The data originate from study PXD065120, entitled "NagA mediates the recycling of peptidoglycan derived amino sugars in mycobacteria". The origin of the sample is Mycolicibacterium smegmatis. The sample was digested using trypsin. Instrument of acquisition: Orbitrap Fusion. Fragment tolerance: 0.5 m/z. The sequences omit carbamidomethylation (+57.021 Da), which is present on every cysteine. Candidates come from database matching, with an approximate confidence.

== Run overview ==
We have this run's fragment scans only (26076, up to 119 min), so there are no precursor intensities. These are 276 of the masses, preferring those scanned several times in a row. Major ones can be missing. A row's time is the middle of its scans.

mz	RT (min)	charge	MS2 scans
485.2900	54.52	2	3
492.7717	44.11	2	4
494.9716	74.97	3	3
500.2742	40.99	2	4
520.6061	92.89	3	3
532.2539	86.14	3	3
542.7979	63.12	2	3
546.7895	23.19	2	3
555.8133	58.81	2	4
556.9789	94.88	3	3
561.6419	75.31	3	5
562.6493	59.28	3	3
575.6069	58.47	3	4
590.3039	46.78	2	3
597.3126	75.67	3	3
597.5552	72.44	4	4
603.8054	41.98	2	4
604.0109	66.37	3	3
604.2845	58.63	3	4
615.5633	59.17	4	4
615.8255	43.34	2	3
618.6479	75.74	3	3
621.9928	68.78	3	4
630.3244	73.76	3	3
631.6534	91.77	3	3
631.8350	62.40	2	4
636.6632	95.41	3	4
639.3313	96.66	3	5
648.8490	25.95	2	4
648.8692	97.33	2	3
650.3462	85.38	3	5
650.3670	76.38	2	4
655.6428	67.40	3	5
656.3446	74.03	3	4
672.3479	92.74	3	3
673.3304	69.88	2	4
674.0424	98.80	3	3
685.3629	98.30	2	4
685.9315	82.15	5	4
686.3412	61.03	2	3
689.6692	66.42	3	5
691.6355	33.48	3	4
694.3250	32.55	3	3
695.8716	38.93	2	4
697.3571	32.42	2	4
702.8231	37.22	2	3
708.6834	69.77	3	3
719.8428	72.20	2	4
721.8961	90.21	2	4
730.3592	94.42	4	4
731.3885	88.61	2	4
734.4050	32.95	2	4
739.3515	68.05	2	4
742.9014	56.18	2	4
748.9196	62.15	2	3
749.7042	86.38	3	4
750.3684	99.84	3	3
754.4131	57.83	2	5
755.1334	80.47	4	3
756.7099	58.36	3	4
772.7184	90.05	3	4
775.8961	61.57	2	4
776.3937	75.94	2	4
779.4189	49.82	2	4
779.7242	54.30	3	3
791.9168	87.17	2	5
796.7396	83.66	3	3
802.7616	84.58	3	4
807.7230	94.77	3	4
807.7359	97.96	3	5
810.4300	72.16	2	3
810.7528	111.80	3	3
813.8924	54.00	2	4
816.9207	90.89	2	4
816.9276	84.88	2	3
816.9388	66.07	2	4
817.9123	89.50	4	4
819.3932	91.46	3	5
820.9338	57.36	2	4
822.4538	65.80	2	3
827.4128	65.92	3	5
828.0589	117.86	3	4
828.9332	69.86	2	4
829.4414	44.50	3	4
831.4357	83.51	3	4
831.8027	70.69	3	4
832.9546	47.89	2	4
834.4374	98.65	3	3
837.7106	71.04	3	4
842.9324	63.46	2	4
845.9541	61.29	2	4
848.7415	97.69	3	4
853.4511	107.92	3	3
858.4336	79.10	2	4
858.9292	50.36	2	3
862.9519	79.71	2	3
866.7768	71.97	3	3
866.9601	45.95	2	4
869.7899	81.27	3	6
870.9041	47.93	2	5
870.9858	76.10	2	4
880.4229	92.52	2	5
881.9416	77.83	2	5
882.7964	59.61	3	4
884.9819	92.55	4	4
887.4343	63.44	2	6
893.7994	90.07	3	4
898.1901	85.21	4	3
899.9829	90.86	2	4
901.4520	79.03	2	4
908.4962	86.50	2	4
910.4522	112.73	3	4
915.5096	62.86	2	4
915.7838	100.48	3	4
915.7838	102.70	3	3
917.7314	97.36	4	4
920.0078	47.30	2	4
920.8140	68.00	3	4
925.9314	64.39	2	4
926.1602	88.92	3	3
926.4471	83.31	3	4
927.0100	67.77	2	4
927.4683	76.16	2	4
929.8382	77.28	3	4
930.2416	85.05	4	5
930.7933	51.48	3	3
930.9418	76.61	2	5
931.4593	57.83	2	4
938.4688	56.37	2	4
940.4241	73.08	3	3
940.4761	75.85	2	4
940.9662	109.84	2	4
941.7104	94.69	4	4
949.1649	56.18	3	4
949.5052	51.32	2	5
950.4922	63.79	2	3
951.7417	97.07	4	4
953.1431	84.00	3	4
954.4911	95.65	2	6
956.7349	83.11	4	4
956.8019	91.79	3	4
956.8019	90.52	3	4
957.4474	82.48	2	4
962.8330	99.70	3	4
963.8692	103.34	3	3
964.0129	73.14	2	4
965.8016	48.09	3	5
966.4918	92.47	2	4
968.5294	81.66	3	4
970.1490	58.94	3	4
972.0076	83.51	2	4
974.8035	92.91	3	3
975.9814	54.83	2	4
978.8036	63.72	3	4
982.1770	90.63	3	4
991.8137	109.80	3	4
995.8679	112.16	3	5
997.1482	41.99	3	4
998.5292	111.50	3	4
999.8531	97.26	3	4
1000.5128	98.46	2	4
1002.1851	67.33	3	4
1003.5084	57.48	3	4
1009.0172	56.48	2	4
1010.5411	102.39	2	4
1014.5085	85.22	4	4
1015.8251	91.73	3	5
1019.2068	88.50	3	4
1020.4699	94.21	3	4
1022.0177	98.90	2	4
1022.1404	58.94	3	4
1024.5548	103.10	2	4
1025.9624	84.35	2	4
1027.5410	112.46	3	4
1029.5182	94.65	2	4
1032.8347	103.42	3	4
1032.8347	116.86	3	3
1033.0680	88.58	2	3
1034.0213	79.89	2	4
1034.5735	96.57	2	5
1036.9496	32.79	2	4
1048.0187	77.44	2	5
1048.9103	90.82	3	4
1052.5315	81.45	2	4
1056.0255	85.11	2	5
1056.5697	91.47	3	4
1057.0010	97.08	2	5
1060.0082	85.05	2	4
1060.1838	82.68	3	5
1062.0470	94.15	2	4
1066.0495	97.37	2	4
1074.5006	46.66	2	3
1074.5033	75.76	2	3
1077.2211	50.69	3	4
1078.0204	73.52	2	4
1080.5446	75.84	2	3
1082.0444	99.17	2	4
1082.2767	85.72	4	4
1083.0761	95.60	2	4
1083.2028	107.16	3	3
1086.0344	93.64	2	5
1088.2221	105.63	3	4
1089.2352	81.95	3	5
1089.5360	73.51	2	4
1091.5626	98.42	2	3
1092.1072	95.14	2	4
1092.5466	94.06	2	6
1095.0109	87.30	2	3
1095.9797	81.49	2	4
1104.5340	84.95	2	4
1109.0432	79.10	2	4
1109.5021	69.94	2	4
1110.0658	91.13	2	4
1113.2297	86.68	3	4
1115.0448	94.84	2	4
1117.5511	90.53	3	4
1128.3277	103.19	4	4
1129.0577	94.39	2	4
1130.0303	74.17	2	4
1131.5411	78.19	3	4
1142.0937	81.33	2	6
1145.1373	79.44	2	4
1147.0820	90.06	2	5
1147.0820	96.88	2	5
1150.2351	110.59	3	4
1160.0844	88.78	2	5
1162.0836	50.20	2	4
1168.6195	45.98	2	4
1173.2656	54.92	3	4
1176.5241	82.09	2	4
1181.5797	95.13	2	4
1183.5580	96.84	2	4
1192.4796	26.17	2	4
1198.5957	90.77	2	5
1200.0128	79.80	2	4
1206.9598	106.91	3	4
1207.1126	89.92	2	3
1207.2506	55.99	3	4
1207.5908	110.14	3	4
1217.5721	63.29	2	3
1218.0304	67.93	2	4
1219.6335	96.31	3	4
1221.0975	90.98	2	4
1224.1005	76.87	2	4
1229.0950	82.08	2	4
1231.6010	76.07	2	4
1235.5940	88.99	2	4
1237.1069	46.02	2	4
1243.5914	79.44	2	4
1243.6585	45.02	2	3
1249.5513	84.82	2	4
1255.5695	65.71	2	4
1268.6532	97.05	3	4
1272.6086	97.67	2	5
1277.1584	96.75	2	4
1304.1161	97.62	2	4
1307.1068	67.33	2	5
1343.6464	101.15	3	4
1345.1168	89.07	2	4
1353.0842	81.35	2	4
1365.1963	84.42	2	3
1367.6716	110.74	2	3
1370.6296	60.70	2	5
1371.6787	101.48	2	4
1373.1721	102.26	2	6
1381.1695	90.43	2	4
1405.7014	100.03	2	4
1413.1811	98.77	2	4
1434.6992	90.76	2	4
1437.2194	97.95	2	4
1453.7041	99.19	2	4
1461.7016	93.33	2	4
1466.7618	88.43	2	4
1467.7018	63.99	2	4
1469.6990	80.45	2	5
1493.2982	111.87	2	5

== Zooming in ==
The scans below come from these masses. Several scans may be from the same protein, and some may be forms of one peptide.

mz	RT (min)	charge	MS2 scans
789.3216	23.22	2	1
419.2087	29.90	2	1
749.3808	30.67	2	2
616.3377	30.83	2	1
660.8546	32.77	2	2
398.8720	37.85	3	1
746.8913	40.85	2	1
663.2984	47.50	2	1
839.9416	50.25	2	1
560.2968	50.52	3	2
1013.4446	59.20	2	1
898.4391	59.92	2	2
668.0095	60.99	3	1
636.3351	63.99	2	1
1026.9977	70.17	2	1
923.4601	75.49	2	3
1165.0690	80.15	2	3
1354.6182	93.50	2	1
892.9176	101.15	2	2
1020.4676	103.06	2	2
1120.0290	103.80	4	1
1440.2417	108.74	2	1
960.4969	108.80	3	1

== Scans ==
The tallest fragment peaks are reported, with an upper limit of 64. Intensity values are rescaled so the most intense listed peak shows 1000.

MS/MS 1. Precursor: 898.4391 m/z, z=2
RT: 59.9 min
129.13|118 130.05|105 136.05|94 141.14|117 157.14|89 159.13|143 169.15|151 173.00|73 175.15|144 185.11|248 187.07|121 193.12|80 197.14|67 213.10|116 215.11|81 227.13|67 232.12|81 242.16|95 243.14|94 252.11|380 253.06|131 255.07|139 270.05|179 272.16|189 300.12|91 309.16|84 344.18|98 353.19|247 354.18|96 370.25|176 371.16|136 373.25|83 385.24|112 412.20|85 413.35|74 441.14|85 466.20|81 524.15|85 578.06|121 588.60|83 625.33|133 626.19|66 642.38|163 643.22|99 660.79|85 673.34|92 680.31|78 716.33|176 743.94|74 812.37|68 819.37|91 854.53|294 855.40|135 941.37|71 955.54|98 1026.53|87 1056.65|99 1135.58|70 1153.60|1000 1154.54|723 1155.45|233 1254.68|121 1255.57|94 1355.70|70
Identified fragments: 175.15 = y1, 272.16 = y2, 385.24 = y3, 642.38 = y5, 854.53 = y7, 955.54 = y8, 1056.65 = y9, 1153.60 = y10, 1254.68 = y11, 1355.70 = y12, 370.25 = b3, 441.14 = b4, 157.14 = y1-18, 1135.58 = y10-18, 255.07 = b2-18 or y2-17, 625.33 = b6-18 or y5-17, 855.40 = y7+i, 1255.57 = y11+i
What it could be:
1. [+42.0106]-TEPATTPTTPDEQIPR	confident, 99%

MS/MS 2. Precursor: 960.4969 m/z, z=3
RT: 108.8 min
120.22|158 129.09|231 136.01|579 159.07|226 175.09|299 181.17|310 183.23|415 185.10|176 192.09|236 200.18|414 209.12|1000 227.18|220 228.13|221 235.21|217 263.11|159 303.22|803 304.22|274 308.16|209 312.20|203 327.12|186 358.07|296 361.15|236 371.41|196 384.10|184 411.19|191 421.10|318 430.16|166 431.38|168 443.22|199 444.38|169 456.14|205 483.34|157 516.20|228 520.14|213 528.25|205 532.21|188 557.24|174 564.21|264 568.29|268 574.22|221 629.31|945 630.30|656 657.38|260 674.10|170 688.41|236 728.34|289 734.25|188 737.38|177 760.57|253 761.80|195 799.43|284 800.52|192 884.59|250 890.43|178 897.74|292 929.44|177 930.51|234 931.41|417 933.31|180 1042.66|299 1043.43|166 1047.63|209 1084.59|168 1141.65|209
Identified fragments: 175.09 = y1, 303.22 = y2, 532.21 = y5, 629.31 = y6, 728.34 = y7, 799.43 = y8, 930.51 = y9, 228.13 = b2, 884.59 = b8, 1047.63 = b9, 308.16 = b3-17, 568.29 = b5-17, 200.18 = a2, 120.22 = F immonium, 136.01 = Y immonium
What it could be:
1. QVPIFIADYVLAGYGTGAIMAVPGGDQR	probable, 90%

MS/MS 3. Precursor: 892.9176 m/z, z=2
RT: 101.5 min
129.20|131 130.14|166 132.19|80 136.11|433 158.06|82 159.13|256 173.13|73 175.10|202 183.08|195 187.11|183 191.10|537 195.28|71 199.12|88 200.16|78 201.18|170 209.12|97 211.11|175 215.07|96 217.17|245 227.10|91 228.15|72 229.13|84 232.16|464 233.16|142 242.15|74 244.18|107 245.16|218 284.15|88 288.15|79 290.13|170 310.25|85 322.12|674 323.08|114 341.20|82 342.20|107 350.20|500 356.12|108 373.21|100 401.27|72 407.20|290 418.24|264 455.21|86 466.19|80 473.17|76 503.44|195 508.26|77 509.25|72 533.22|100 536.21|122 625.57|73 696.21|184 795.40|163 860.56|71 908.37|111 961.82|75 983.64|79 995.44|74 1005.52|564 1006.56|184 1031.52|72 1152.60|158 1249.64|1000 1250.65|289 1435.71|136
Identified fragments: 175.10 = y1, 232.16 = y2, 418.24 = y4, 533.22 = y5, 696.21 = y6, 795.40 = y7, 908.37 = y8, 455.21 = y8^2, 1005.52 = y9, 503.44 = y9^2, 1152.60 = y10, 1249.64 = y11, 625.57 = y11^2, 1435.71 = y13, 350.20 = b2, 407.20 = b3, 536.21 = b4, 158.06 = y1-17, 215.07 = y2-17, 401.27 = y4-17, 322.12 = a2, 508.26 = a4, 159.13 = W immonium, 1006.56 = y9+i, 1250.65 = y11+i
What it could be:
1. YWGEPFPIVYDADGR	confident, 99%

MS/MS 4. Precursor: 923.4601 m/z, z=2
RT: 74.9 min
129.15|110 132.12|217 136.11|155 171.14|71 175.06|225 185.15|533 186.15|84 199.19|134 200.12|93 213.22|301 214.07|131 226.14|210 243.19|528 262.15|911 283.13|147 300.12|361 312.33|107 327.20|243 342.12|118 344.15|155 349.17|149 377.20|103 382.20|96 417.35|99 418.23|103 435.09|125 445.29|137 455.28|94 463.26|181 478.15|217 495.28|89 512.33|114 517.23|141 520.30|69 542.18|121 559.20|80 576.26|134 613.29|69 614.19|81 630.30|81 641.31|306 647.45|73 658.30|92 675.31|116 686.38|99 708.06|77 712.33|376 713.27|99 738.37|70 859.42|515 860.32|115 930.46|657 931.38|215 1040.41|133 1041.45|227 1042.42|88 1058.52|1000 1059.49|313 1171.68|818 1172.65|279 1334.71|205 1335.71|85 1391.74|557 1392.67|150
Identified fragments: 175.06 = y1, 262.15 = y2, 377.20 = y3, 478.15 = y4, 641.31 = y5, 712.33 = y6, 859.42 = y7, 930.46 = y8, 1058.52 = y9, 1171.68 = y10, 1334.71 = y11, 1391.74 = y12, 213.22 = b2, 327.20 = b3, 455.28 = b4, 512.33 = b5, 675.31 = b6, 1041.45 = y9-17, 495.28 = b5-17, 658.30 = b6-17, 185.15 = a2, 647.45 = a6, 136.11 = Y immonium, 713.27 = y6+i, 860.32 = y7+i, 931.38 = y8+i, 1042.42 = y9-17+i, 1059.49 = y9+i, 1172.65 = y10+i, 1335.71 = y11+i, 1392.67 = y12+i
What it could be:
1. LVNQGYIQAFAYTDSR	confident, 99%

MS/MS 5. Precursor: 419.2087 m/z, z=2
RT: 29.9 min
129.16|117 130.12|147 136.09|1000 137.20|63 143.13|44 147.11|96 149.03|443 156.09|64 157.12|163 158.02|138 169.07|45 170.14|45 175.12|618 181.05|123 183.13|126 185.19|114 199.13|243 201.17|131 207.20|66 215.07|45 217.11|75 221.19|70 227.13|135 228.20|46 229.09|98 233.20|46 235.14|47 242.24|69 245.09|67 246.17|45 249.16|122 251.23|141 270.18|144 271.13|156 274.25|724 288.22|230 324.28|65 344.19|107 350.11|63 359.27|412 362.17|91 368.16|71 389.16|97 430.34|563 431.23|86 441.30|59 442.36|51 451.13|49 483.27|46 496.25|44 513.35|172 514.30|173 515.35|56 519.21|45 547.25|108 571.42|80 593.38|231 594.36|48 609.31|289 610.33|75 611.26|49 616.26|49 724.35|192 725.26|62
Identified fragments: 175.12 = y1, 288.22 = y2, 359.27 = y3, 430.34 = y4, 593.38 = y5, 245.09 = b2, 157.12 = y1-18, 270.18 = y2-18, 227.13 = b2-18, 217.11 = a2, 136.09 = Y immonium, 431.23 = y4+i, 594.36 = y5+i
What it could be:
1. EDYAALR	confident, 99%

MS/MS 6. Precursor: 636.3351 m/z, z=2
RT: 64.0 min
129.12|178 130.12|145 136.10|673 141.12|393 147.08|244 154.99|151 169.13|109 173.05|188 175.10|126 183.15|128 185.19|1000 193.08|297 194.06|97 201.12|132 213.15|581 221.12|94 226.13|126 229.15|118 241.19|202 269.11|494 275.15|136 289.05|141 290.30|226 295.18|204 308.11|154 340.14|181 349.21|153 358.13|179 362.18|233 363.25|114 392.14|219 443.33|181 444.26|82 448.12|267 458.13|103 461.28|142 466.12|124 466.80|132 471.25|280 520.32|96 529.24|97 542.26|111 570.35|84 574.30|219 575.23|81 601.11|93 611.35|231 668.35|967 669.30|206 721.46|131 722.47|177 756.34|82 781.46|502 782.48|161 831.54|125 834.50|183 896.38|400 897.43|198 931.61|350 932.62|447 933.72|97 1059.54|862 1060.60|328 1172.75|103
Identified fragments: 175.10 = y1, 349.21 = y3, 448.12 = y4, 611.35 = y5, 668.35 = y6, 781.46 = y7, 896.38 = y8, 1059.54 = y9, 1172.75 = y10, 213.15 = b2, 185.19 = a2, 136.10 = Y immonium, 669.30 = y6+i, 782.48 = y7+i, 897.43 = y8+i, 1060.60 = y9+i
What it could be:
1. VLYDLGYVSSR	confident, 99%

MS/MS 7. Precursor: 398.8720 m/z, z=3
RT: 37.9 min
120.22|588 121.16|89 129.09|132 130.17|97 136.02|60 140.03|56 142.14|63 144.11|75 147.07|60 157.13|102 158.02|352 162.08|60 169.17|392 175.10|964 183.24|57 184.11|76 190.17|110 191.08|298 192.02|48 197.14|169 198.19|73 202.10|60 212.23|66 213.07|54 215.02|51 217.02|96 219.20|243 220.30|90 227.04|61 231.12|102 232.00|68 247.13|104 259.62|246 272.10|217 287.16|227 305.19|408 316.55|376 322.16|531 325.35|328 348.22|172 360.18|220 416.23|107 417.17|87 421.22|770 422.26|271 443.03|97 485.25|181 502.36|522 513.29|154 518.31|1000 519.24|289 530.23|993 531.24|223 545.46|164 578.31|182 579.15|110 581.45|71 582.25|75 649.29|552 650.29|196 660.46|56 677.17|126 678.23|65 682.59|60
Identified fragments: 175.10 = y1, 322.16 = y2, 421.22 = y3, 518.31 = y4, 259.62 = y4^2, 416.23 = b4, 530.23 = b5, 157.13 = y1-18, 305.19 = y2-17, 120.22 = F immonium, 422.26 = y3+i, 519.24 = y4+i, 531.24 = b5+i
What it could be:
1. SDRGNFPVFR	confident, 99%

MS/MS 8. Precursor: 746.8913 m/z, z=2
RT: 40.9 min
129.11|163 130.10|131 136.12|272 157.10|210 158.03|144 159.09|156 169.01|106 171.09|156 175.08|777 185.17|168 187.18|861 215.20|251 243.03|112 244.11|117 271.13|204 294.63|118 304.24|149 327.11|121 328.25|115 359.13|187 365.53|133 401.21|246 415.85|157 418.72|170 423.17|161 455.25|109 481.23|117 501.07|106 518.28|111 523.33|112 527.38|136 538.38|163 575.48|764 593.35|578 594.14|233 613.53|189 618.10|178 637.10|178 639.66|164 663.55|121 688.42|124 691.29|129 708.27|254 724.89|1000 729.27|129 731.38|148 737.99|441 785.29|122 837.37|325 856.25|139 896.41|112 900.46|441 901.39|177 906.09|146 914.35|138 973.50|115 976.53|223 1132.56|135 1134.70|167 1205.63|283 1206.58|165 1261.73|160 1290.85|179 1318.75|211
Compared with scan 5, this peptide measures about 655.37 Da heavier. Shared peaks include scan 5's y1, y3 and y5. Moved by the same mass: that scan's b2 to 900.46 (b8 here).
Identified fragments: 175.08 = y1, 359.13 = y3, 593.35 = y5, 708.27 = y6, 837.37 = y7, 575.48 = y10^2, 215.20 = b2, 401.21 = b4, 785.29 = b7, 900.46 = b8, 1205.63 = b11, 1318.75 = b12, 157.10 = y1-18, 976.53 = y8-17, 1132.56 = y10-17, 187.18 = a2, 737.99 = precursor-18^2, 136.12 = Y immonium, 901.39 = b8+i, 1206.58 = b11+i
What it could be:
1. TIEGVREDYAALR	confident, 99%

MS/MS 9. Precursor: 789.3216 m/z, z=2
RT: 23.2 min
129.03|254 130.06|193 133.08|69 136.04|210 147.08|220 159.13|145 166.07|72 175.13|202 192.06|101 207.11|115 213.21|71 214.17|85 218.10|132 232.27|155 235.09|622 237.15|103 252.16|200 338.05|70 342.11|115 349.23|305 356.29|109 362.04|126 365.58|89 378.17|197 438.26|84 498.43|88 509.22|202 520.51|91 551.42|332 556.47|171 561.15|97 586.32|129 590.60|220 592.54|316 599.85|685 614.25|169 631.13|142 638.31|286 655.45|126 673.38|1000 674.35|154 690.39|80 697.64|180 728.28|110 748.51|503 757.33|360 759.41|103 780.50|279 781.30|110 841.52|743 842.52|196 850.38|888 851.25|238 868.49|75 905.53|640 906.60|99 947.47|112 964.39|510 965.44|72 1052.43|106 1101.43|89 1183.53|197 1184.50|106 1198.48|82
Identified fragments: 147.08 = y1, 218.10 = y2, 378.17 = y3, 509.22 = y4, 638.31 = y5, 850.38 = y7, 964.39 = y8, 1101.43 = y9, 551.42 = y9^2, 1198.48 = y10, 599.85 = y10^2, 614.25 = b5, 728.28 = b6, 129.03 = y1-18, 362.04 = b3-18, 1052.43 = b9-17, 1183.53 = b10-17, 237.15 = a2, 586.32 = a5, 780.50 = precursor-18^2, 851.25 = y7+i, 965.44 = y8+i, 1184.50 = b10-17+i
What it could be:
1. YTDPHNPDEMCAK	confident, 99%

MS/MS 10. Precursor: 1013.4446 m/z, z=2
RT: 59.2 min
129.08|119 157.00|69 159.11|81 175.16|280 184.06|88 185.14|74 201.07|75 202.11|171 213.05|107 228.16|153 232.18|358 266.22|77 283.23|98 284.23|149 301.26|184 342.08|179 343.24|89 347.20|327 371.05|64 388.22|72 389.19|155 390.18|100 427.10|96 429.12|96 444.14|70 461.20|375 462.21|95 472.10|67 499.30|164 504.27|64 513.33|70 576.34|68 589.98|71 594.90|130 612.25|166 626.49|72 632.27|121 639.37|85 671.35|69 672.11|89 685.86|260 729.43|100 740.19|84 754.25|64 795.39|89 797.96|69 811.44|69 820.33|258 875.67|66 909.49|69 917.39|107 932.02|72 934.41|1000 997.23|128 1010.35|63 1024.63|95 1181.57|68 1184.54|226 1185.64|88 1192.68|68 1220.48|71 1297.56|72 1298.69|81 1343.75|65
Identified fragments: 175.16 = y1, 389.19 = y3, 504.27 = y4, 632.27 = y6, 795.39 = y7, 909.49 = y8, 1024.63 = y9, 1184.54 = y10, 1297.56 = y11, 202.11 = b2, 301.26 = b3, 388.22 = b4, 729.43 = b7, 157.00 = y1-18, 184.06 = b2-18, 283.23 = b3-18, 284.23 = b3-17, 371.05 = b4-17, 1185.64 = y10+i
What it could be:
1. NSVSPDEICDNYGADTLR	confident, 99%

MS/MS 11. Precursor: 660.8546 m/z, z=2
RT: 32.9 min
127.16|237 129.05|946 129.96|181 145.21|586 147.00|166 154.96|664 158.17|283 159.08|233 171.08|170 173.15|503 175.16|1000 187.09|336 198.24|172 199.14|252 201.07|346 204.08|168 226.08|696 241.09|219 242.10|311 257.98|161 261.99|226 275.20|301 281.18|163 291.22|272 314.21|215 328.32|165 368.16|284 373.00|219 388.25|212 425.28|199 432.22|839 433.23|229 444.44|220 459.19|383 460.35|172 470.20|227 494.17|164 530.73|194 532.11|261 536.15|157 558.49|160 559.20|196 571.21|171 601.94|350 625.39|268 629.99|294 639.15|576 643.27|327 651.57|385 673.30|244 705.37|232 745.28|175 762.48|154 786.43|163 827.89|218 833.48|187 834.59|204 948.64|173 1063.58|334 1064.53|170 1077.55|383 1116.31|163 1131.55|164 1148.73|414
Identified fragments: 175.16 = y1, 762.48 = y6, 833.48 = y7, 1063.58 = y9, 257.98 = b2, 559.20 = b5, 673.30 = b6, 786.43 = b7, 158.17 = y1-17, 241.09 = b2-17, 470.20 = b4-18, 651.57 = precursor-18^2, 1064.53 = y9+i
What it could be:
1. TRTEANIVNFR	confident, 99%

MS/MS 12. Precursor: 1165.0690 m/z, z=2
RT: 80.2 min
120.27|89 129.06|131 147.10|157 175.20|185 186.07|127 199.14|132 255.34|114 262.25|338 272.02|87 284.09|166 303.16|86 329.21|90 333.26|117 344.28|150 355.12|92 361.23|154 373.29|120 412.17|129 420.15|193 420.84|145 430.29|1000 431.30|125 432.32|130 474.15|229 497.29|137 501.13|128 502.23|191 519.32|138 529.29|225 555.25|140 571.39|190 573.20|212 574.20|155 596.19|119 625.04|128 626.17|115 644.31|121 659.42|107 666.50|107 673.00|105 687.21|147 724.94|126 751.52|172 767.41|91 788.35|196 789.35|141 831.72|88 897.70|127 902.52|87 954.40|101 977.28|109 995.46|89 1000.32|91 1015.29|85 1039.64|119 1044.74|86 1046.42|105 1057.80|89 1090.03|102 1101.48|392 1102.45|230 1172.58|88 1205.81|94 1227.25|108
Identified fragments: 147.10 = y1, 262.25 = y2, 333.26 = y3, 430.29 = y4, 529.29 = y5, 644.31 = y6, 788.35 = y8, 1101.48 = y11, 1172.58 = y12, 420.15 = b4, 519.32 = b5, 129.06 = y1-18, 412.17 = y4-18, 502.23 = b5-17, 573.20 = b6-17, 431.30 = y4+i, 1102.45 = y11+i
What it could be:
1. GTFNVANPVGSLAPTDGSDVPADK	confident, 99%

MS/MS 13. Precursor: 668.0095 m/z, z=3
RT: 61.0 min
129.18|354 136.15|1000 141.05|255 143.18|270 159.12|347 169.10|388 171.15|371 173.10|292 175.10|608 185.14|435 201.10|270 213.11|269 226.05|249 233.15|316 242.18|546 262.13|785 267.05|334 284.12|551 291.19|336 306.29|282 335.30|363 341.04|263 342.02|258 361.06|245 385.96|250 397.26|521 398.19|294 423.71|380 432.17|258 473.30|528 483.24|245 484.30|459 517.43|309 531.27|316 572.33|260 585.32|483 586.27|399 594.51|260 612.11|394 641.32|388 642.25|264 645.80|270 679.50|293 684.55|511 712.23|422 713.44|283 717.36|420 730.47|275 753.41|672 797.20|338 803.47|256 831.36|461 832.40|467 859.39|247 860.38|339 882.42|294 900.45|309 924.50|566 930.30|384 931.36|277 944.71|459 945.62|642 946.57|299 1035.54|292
Compared with scan 4, the neutral mass is about 156.10 Da heavier. The peaks in common include scan 4's y1, y2, y5, y6, y7 and y8. Shifted by that mass: that scan's b3 to 483.24 (b4 here), b6 to 831.36 (b7 here).
Identified fragments: 175.10 = y1, 262.13 = y2, 641.32 = y5, 712.23 = y6, 859.39 = y7, 930.30 = y8, 185.14 = b3^2, 483.24 = b4, 306.29 = b5^2, 831.36 = b7, 944.71 = b8, 572.33 = b10^2, 645.80 = b11^2, 129.18 = a1, 803.47 = a7, 242.18 = a2 or b4^2, 136.15 = Y immonium, 931.36 = y8+i
What it could be:
1. RLVNQGYIQAFAYTDSR	confident, 99%

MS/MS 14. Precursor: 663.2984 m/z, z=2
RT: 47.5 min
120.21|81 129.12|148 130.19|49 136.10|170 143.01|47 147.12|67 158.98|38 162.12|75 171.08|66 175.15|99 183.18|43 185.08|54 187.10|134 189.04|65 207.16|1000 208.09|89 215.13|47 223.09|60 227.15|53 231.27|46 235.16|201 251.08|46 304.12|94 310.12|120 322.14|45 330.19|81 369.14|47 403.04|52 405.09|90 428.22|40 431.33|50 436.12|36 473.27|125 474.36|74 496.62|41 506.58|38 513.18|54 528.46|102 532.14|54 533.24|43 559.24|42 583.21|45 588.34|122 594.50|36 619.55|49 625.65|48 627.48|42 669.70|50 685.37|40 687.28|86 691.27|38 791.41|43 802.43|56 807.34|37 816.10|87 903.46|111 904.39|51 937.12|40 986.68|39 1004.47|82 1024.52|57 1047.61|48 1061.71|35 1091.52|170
Identified fragments: 147.12 = y1, 310.12 = y2, 473.27 = y3, 588.34 = y4, 687.28 = y5, 802.43 = y6, 903.46 = y7, 1004.47 = y8, 1091.52 = y9, 235.16 = b2, 322.14 = b3, 129.12 = y1-18, 304.12 = b3-18, 405.09 = b4-18, 207.16 = a2, 120.21 = F immonium, 136.10 = Y immonium, 904.39 = y7+i
What it could be:
1. SFSTTDVDYYK	confident, 99%

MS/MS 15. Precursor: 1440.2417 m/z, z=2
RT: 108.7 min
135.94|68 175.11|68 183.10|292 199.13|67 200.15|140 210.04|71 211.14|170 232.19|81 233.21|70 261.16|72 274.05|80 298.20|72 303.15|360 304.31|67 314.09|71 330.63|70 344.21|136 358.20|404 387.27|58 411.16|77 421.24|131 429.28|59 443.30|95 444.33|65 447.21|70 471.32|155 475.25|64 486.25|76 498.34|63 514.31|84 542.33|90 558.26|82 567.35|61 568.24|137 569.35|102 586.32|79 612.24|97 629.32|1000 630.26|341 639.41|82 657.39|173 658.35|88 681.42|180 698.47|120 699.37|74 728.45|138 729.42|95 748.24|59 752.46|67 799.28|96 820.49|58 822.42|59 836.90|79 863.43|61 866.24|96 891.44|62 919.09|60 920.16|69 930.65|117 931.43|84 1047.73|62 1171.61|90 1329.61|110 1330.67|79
The same neutral mass as scan 2, in a different charge state and at about the same time. Shared peaks include scan 2's y1, y2, y6, y7, y8 and y9.
Identified fragments: 175.11 = y1, 303.15 = y2, 475.25 = y4, 629.32 = y6, 728.45 = y7, 799.28 = y8, 930.65 = y9, 1171.61 = y12, 1329.61 = y14, 698.47 = b6, 514.31 = y5-18, 612.24 = y6-17, 210.04 = b2-18, 211.14 = b2-17, 421.24 = b4-17, 567.35 = b5-18, 568.24 = b5-17, 681.42 = b6-17, 752.46 = b7-17, 200.15 = a2, 135.94 = Y immonium, 630.26 = y6+i
What it could be:
1. QVPIFIADYVLAGYGTGAIMAVPGGDQR	probable, 90%

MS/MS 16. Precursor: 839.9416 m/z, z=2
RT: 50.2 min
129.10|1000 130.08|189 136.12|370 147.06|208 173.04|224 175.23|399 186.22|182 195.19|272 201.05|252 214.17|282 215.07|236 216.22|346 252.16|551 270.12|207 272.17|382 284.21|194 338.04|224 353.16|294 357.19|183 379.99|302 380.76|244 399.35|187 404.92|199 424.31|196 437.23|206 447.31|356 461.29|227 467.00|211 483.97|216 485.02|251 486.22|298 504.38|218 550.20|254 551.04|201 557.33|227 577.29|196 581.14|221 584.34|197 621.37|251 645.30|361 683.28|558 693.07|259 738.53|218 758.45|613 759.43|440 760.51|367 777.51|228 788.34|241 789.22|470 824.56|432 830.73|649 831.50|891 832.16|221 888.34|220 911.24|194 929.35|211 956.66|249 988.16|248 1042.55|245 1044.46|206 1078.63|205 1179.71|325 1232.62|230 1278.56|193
Identified fragments: 175.23 = y1, 447.31 = y4, 270.12 = b2, 357.19 = b3, 486.22 = b4, 956.66 = b8, 1232.62 = b10, 252.16 = b2-18, 129.10 = a1, 830.73 = precursor-18^2
What it could be:
1. RISELVEEFESGKR	probable, 90%

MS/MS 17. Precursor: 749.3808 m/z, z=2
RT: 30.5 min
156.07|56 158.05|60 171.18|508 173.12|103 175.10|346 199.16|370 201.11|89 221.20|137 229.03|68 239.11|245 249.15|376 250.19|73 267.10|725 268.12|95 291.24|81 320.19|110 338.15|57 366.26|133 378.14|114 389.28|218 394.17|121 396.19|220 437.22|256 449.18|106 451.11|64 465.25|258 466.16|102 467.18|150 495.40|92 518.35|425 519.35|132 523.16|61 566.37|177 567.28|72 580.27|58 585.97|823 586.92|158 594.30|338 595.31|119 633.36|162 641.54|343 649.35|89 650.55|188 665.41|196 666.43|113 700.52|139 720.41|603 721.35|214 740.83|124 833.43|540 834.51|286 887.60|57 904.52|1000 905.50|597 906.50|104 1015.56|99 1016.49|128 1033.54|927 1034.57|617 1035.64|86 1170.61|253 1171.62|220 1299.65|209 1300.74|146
Identified fragments: 175.10 = y1, 389.28 = y3, 518.35 = y4, 633.36 = y5, 720.41 = y6, 833.43 = y7, 904.52 = y8, 1033.54 = y9, 1170.61 = y10, 585.97 = y10^2, 1299.65 = y11, 650.55 = y11^2, 199.16 = b2, 465.25 = b4, 594.30 = b5, 665.41 = b6, 158.05 = y1-17, 887.60 = y8-17, 1015.56 = y9-18, 1016.49 = y9-17, 171.18 = a2, 437.22 = a4, 566.37 = a5, 466.16 = b4+i, 519.35 = y4+i, 595.31 = b5+i, 721.35 = y6+i, 834.51 = y7+i, 905.50 = y8+i, 1034.57 = y9+i, 1171.62 = y10+i, 1300.74 = y11+i
What it could be:
1. VVEHEALSDETLR	confident, 99%

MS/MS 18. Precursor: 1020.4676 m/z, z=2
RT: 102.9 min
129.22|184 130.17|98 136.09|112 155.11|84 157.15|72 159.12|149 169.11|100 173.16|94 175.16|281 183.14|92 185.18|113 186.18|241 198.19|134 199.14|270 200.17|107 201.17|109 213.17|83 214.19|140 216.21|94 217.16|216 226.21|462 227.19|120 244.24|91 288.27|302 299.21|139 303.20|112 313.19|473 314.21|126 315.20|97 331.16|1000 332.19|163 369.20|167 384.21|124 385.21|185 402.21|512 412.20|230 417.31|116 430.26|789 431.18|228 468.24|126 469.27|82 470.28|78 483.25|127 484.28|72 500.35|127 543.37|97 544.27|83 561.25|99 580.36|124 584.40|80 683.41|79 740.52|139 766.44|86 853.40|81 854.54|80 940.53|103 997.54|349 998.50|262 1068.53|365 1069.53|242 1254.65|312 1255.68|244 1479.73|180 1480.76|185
Identified fragments: 175.16 = y1, 288.27 = y2, 417.31 = y3, 580.36 = y4, 766.44 = y5, 853.40 = y6, 940.53 = y7, 997.54 = y8, 1068.53 = y9, 1254.65 = y10, 1479.73 = y12, 740.52 = y12^2, 217.16 = b2, 331.16 = b3, 430.26 = b4, 561.25 = b5, 157.15 = y1-18, 199.14 = b2-18, 313.19 = b3-18, 412.20 = b4-18, 543.37 = b5-18, 303.20 = a3, 402.21 = a4, 136.09 = Y immonium, 159.12 = W immonium, 431.18 = b4+i, 998.50 = y8+i, 1069.53 = y9+i, 1255.68 = y10+i, 1480.76 = y12+i
What it could be:
1. DTNVMPQWAGSSWYELR	confident, 99%

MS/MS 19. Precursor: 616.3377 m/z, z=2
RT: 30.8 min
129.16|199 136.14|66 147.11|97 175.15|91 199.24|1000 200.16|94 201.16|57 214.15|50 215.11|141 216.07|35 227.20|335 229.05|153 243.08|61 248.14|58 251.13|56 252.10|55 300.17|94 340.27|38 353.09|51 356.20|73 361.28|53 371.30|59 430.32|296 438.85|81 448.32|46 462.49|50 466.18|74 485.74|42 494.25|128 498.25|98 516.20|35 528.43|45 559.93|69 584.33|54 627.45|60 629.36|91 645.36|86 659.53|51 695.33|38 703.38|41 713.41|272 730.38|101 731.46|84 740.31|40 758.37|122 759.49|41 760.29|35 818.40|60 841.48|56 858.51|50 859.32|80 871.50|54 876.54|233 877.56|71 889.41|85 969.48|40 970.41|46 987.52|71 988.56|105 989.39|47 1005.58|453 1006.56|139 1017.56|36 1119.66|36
Identified fragments: 147.11 = y1, 248.14 = y2, 361.28 = y3, 498.25 = y4, 713.41 = y6, 876.54 = y7, 438.85 = y7^2, 1005.58 = y8, 559.93 = y9^2, 227.20 = b2, 356.20 = b3, 871.50 = b7, 129.16 = y1-18, 695.33 = y6-18, 858.51 = y7-18, 987.52 = y8-18, 988.56 = y8-17, 494.25 = y8-18^2, 199.24 = a2, 136.14 = Y immonium, 877.56 = y7+i, 989.39 = y8-17+i, 1006.56 = y8+i
What it could be:
1. LIEYTNHLTK	confident, 99%

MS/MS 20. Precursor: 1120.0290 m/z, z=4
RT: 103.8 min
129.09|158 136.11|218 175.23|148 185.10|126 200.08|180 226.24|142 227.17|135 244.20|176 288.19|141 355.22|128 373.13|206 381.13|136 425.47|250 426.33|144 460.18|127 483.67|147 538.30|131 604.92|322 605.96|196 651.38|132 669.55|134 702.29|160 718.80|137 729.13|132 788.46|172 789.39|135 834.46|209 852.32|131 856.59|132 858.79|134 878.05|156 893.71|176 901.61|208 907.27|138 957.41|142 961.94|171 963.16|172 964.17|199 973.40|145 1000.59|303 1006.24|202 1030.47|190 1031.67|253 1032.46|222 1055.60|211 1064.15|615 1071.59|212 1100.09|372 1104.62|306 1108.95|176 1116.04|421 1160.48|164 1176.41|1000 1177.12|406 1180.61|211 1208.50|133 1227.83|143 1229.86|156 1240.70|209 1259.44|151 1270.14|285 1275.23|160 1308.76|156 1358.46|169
Identified fragments: 175.23 = y1, 538.30 = y4, 651.38 = y5, 788.46 = y6, 901.61 = y7, 1000.59 = y8, 1071.59 = y9, 604.92 = y10^2, 669.55 = y11^2, 1176.41 = y22^2, 963.16 = y27^3, 373.13 = b3, 1064.15 = b18^2, 355.22 = b3-18, 244.20 = b2 or y2-18, 136.11 = Y immonium
What it could be:
1. ENEAYWM[+15.9949]GPRPDEHGPEDPGGVDLYVGGVEHAVLHLLYSR	probable, 90%

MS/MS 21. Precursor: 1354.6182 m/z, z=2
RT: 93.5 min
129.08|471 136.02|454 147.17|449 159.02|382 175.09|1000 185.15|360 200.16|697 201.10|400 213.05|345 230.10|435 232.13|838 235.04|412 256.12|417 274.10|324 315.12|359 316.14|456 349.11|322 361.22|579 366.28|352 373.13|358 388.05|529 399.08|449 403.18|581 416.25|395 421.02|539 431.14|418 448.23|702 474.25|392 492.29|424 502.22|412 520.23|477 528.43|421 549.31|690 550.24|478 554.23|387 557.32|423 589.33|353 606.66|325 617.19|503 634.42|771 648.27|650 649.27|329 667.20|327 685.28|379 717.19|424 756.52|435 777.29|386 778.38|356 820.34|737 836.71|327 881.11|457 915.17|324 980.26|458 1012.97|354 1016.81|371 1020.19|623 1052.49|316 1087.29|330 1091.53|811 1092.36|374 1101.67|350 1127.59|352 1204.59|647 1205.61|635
Identified fragments: 175.09 = y1, 232.13 = y2, 361.22 = y3, 448.23 = y4, 549.31 = y5, 648.27 = y6, 777.29 = y7, 1091.53 = y10, 1204.59 = y11, 274.10 = b3, 421.02 = b4, 520.23 = b5, 820.34 = b7, 980.26 = b8, 256.12 = b3-18, 403.18 = b4-18, 502.22 = b5-18, 617.19 = b6-17, 649.27 = y6+i, 1092.36 = y10+i
What it could be:
1. ADSM[+15.9949]VNWCPGLGTVLANEEVTSEGR	confident, 99%

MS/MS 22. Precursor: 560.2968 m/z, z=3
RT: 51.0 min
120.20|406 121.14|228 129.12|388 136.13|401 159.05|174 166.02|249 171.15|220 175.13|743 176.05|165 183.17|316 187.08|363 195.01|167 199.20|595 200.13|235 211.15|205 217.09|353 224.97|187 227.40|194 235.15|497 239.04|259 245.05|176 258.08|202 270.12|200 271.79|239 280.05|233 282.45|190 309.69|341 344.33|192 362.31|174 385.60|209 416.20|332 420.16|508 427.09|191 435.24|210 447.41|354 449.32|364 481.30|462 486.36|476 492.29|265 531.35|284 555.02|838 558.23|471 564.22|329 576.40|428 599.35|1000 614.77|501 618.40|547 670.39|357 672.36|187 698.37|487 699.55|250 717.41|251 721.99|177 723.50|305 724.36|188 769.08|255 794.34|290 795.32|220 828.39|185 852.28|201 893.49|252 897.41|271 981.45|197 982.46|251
Same neutral mass as scan 16, in a different charge state. Shared peaks include that scan's b2, b4, y1 and y4.
Identified fragments: 175.13 = y1, 447.41 = y4, 576.40 = y5, 723.50 = y6, 362.31 = y6^2, 427.09 = y7^2, 981.45 = y8, 270.12 = b2, 486.36 = b4, 599.35 = b5, 698.37 = b6, 129.12 = a1, 120.20 = F immonium, 699.55 = b6+i, 724.36 = y6+i
What it could be:
1. RISELVEEFESGKR	confident, 99%

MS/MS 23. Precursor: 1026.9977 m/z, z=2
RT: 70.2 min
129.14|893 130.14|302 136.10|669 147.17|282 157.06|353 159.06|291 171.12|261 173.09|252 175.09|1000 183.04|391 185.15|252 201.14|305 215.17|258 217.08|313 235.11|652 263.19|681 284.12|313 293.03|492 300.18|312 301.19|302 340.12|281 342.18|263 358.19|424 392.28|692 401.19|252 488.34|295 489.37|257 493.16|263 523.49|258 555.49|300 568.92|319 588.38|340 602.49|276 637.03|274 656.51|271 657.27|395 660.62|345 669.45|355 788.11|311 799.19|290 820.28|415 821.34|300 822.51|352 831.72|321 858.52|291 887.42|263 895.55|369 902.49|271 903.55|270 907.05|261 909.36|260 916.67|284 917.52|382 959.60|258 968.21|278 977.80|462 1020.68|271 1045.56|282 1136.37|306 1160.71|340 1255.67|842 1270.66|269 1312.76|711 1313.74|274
Identified fragments: 147.17 = y1, 602.49 = y5, 916.67 = y8, 1045.56 = y9, 523.49 = y9^2, 1255.67 = y11, 1312.76 = y12, 831.72 = y15^2, 977.80 = y17^2, 263.19 = b2, 392.28 = b3, 895.55 = b8, 129.14 = y1-18, 488.34 = y4-17, 235.11 = a2, 136.10 = Y immonium, 159.06 = W immonium, 1313.74 = y12+i
What it could be:
1. VYEMSMGPLEASRPWATK	confident, 99%

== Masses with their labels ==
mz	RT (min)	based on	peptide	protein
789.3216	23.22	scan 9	YTDPHNPDEMCAK	leuS
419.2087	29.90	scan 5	EDYAALR	leuS
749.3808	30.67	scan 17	VVEHEALSDETLR	leuS
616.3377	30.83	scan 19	LIEYTNHLTK	leuS
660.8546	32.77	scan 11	TRTEANIVNFR	leuS
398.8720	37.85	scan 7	SDRGNFPVFR	leuS
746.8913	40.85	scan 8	TIEGVREDYAALR	leuS
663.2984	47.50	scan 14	SFSTTDVDYYK	leuS
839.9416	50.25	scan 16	RISELVEEFESGKR	leuS
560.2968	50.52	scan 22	RISELVEEFESGKR	leuS
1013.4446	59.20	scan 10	NSVSPDEICDNYGADTLR	leuS
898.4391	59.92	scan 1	[+42.0106]-TEPATTPTTPDEQIPR	leuS
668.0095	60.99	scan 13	RLVNQGYIQAFAYTDSR	leuS
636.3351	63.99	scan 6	VLYDLGYVSSR	leuS
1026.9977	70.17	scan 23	VYEMSMGPLEASRPWATK	leuS
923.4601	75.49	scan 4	LVNQGYIQAFAYTDSR	leuS
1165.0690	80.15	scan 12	GTFNVANPVGSLAPTDGSDVPADK	leuS
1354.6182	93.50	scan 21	ADSM[+15.9949]VNWCPGLGTVLANEEVTSEGR	leuS
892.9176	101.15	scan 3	YWGEPFPIVYDADGR	leuS
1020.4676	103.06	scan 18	DTNVMPQWAGSSWYELR	leuS
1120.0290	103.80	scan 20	ENEAYWM[+15.9949]GPRPDEHGPEDPGGVDLYVGGVEHAVLHLLYSR	leuS
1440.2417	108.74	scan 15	QVPIFIADYVLAGYGTGAIMAVPGGDQR	leuS
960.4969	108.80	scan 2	QVPIFIADYVLAGYGTGAIMAVPGGDQR	leuS

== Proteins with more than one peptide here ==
- Scans 1, 2, 3, 4, 5, 6, 7, 8, 9, 10, 11, 12, 13, 14, 15, 16, 17, 18, 19, 20, 21, 22 and 23: 21 peptides of Leucine--tRNA ligase (leuS, A0R7H5). These scans cover residues 2-17, 40-63, 129-139, 154-164, 187-200, 229-263, 408-435, 513-527, 587-656, 661-671, 676-692, 732-767, 793-805, 810-822 and 830-839 of its 953 residues.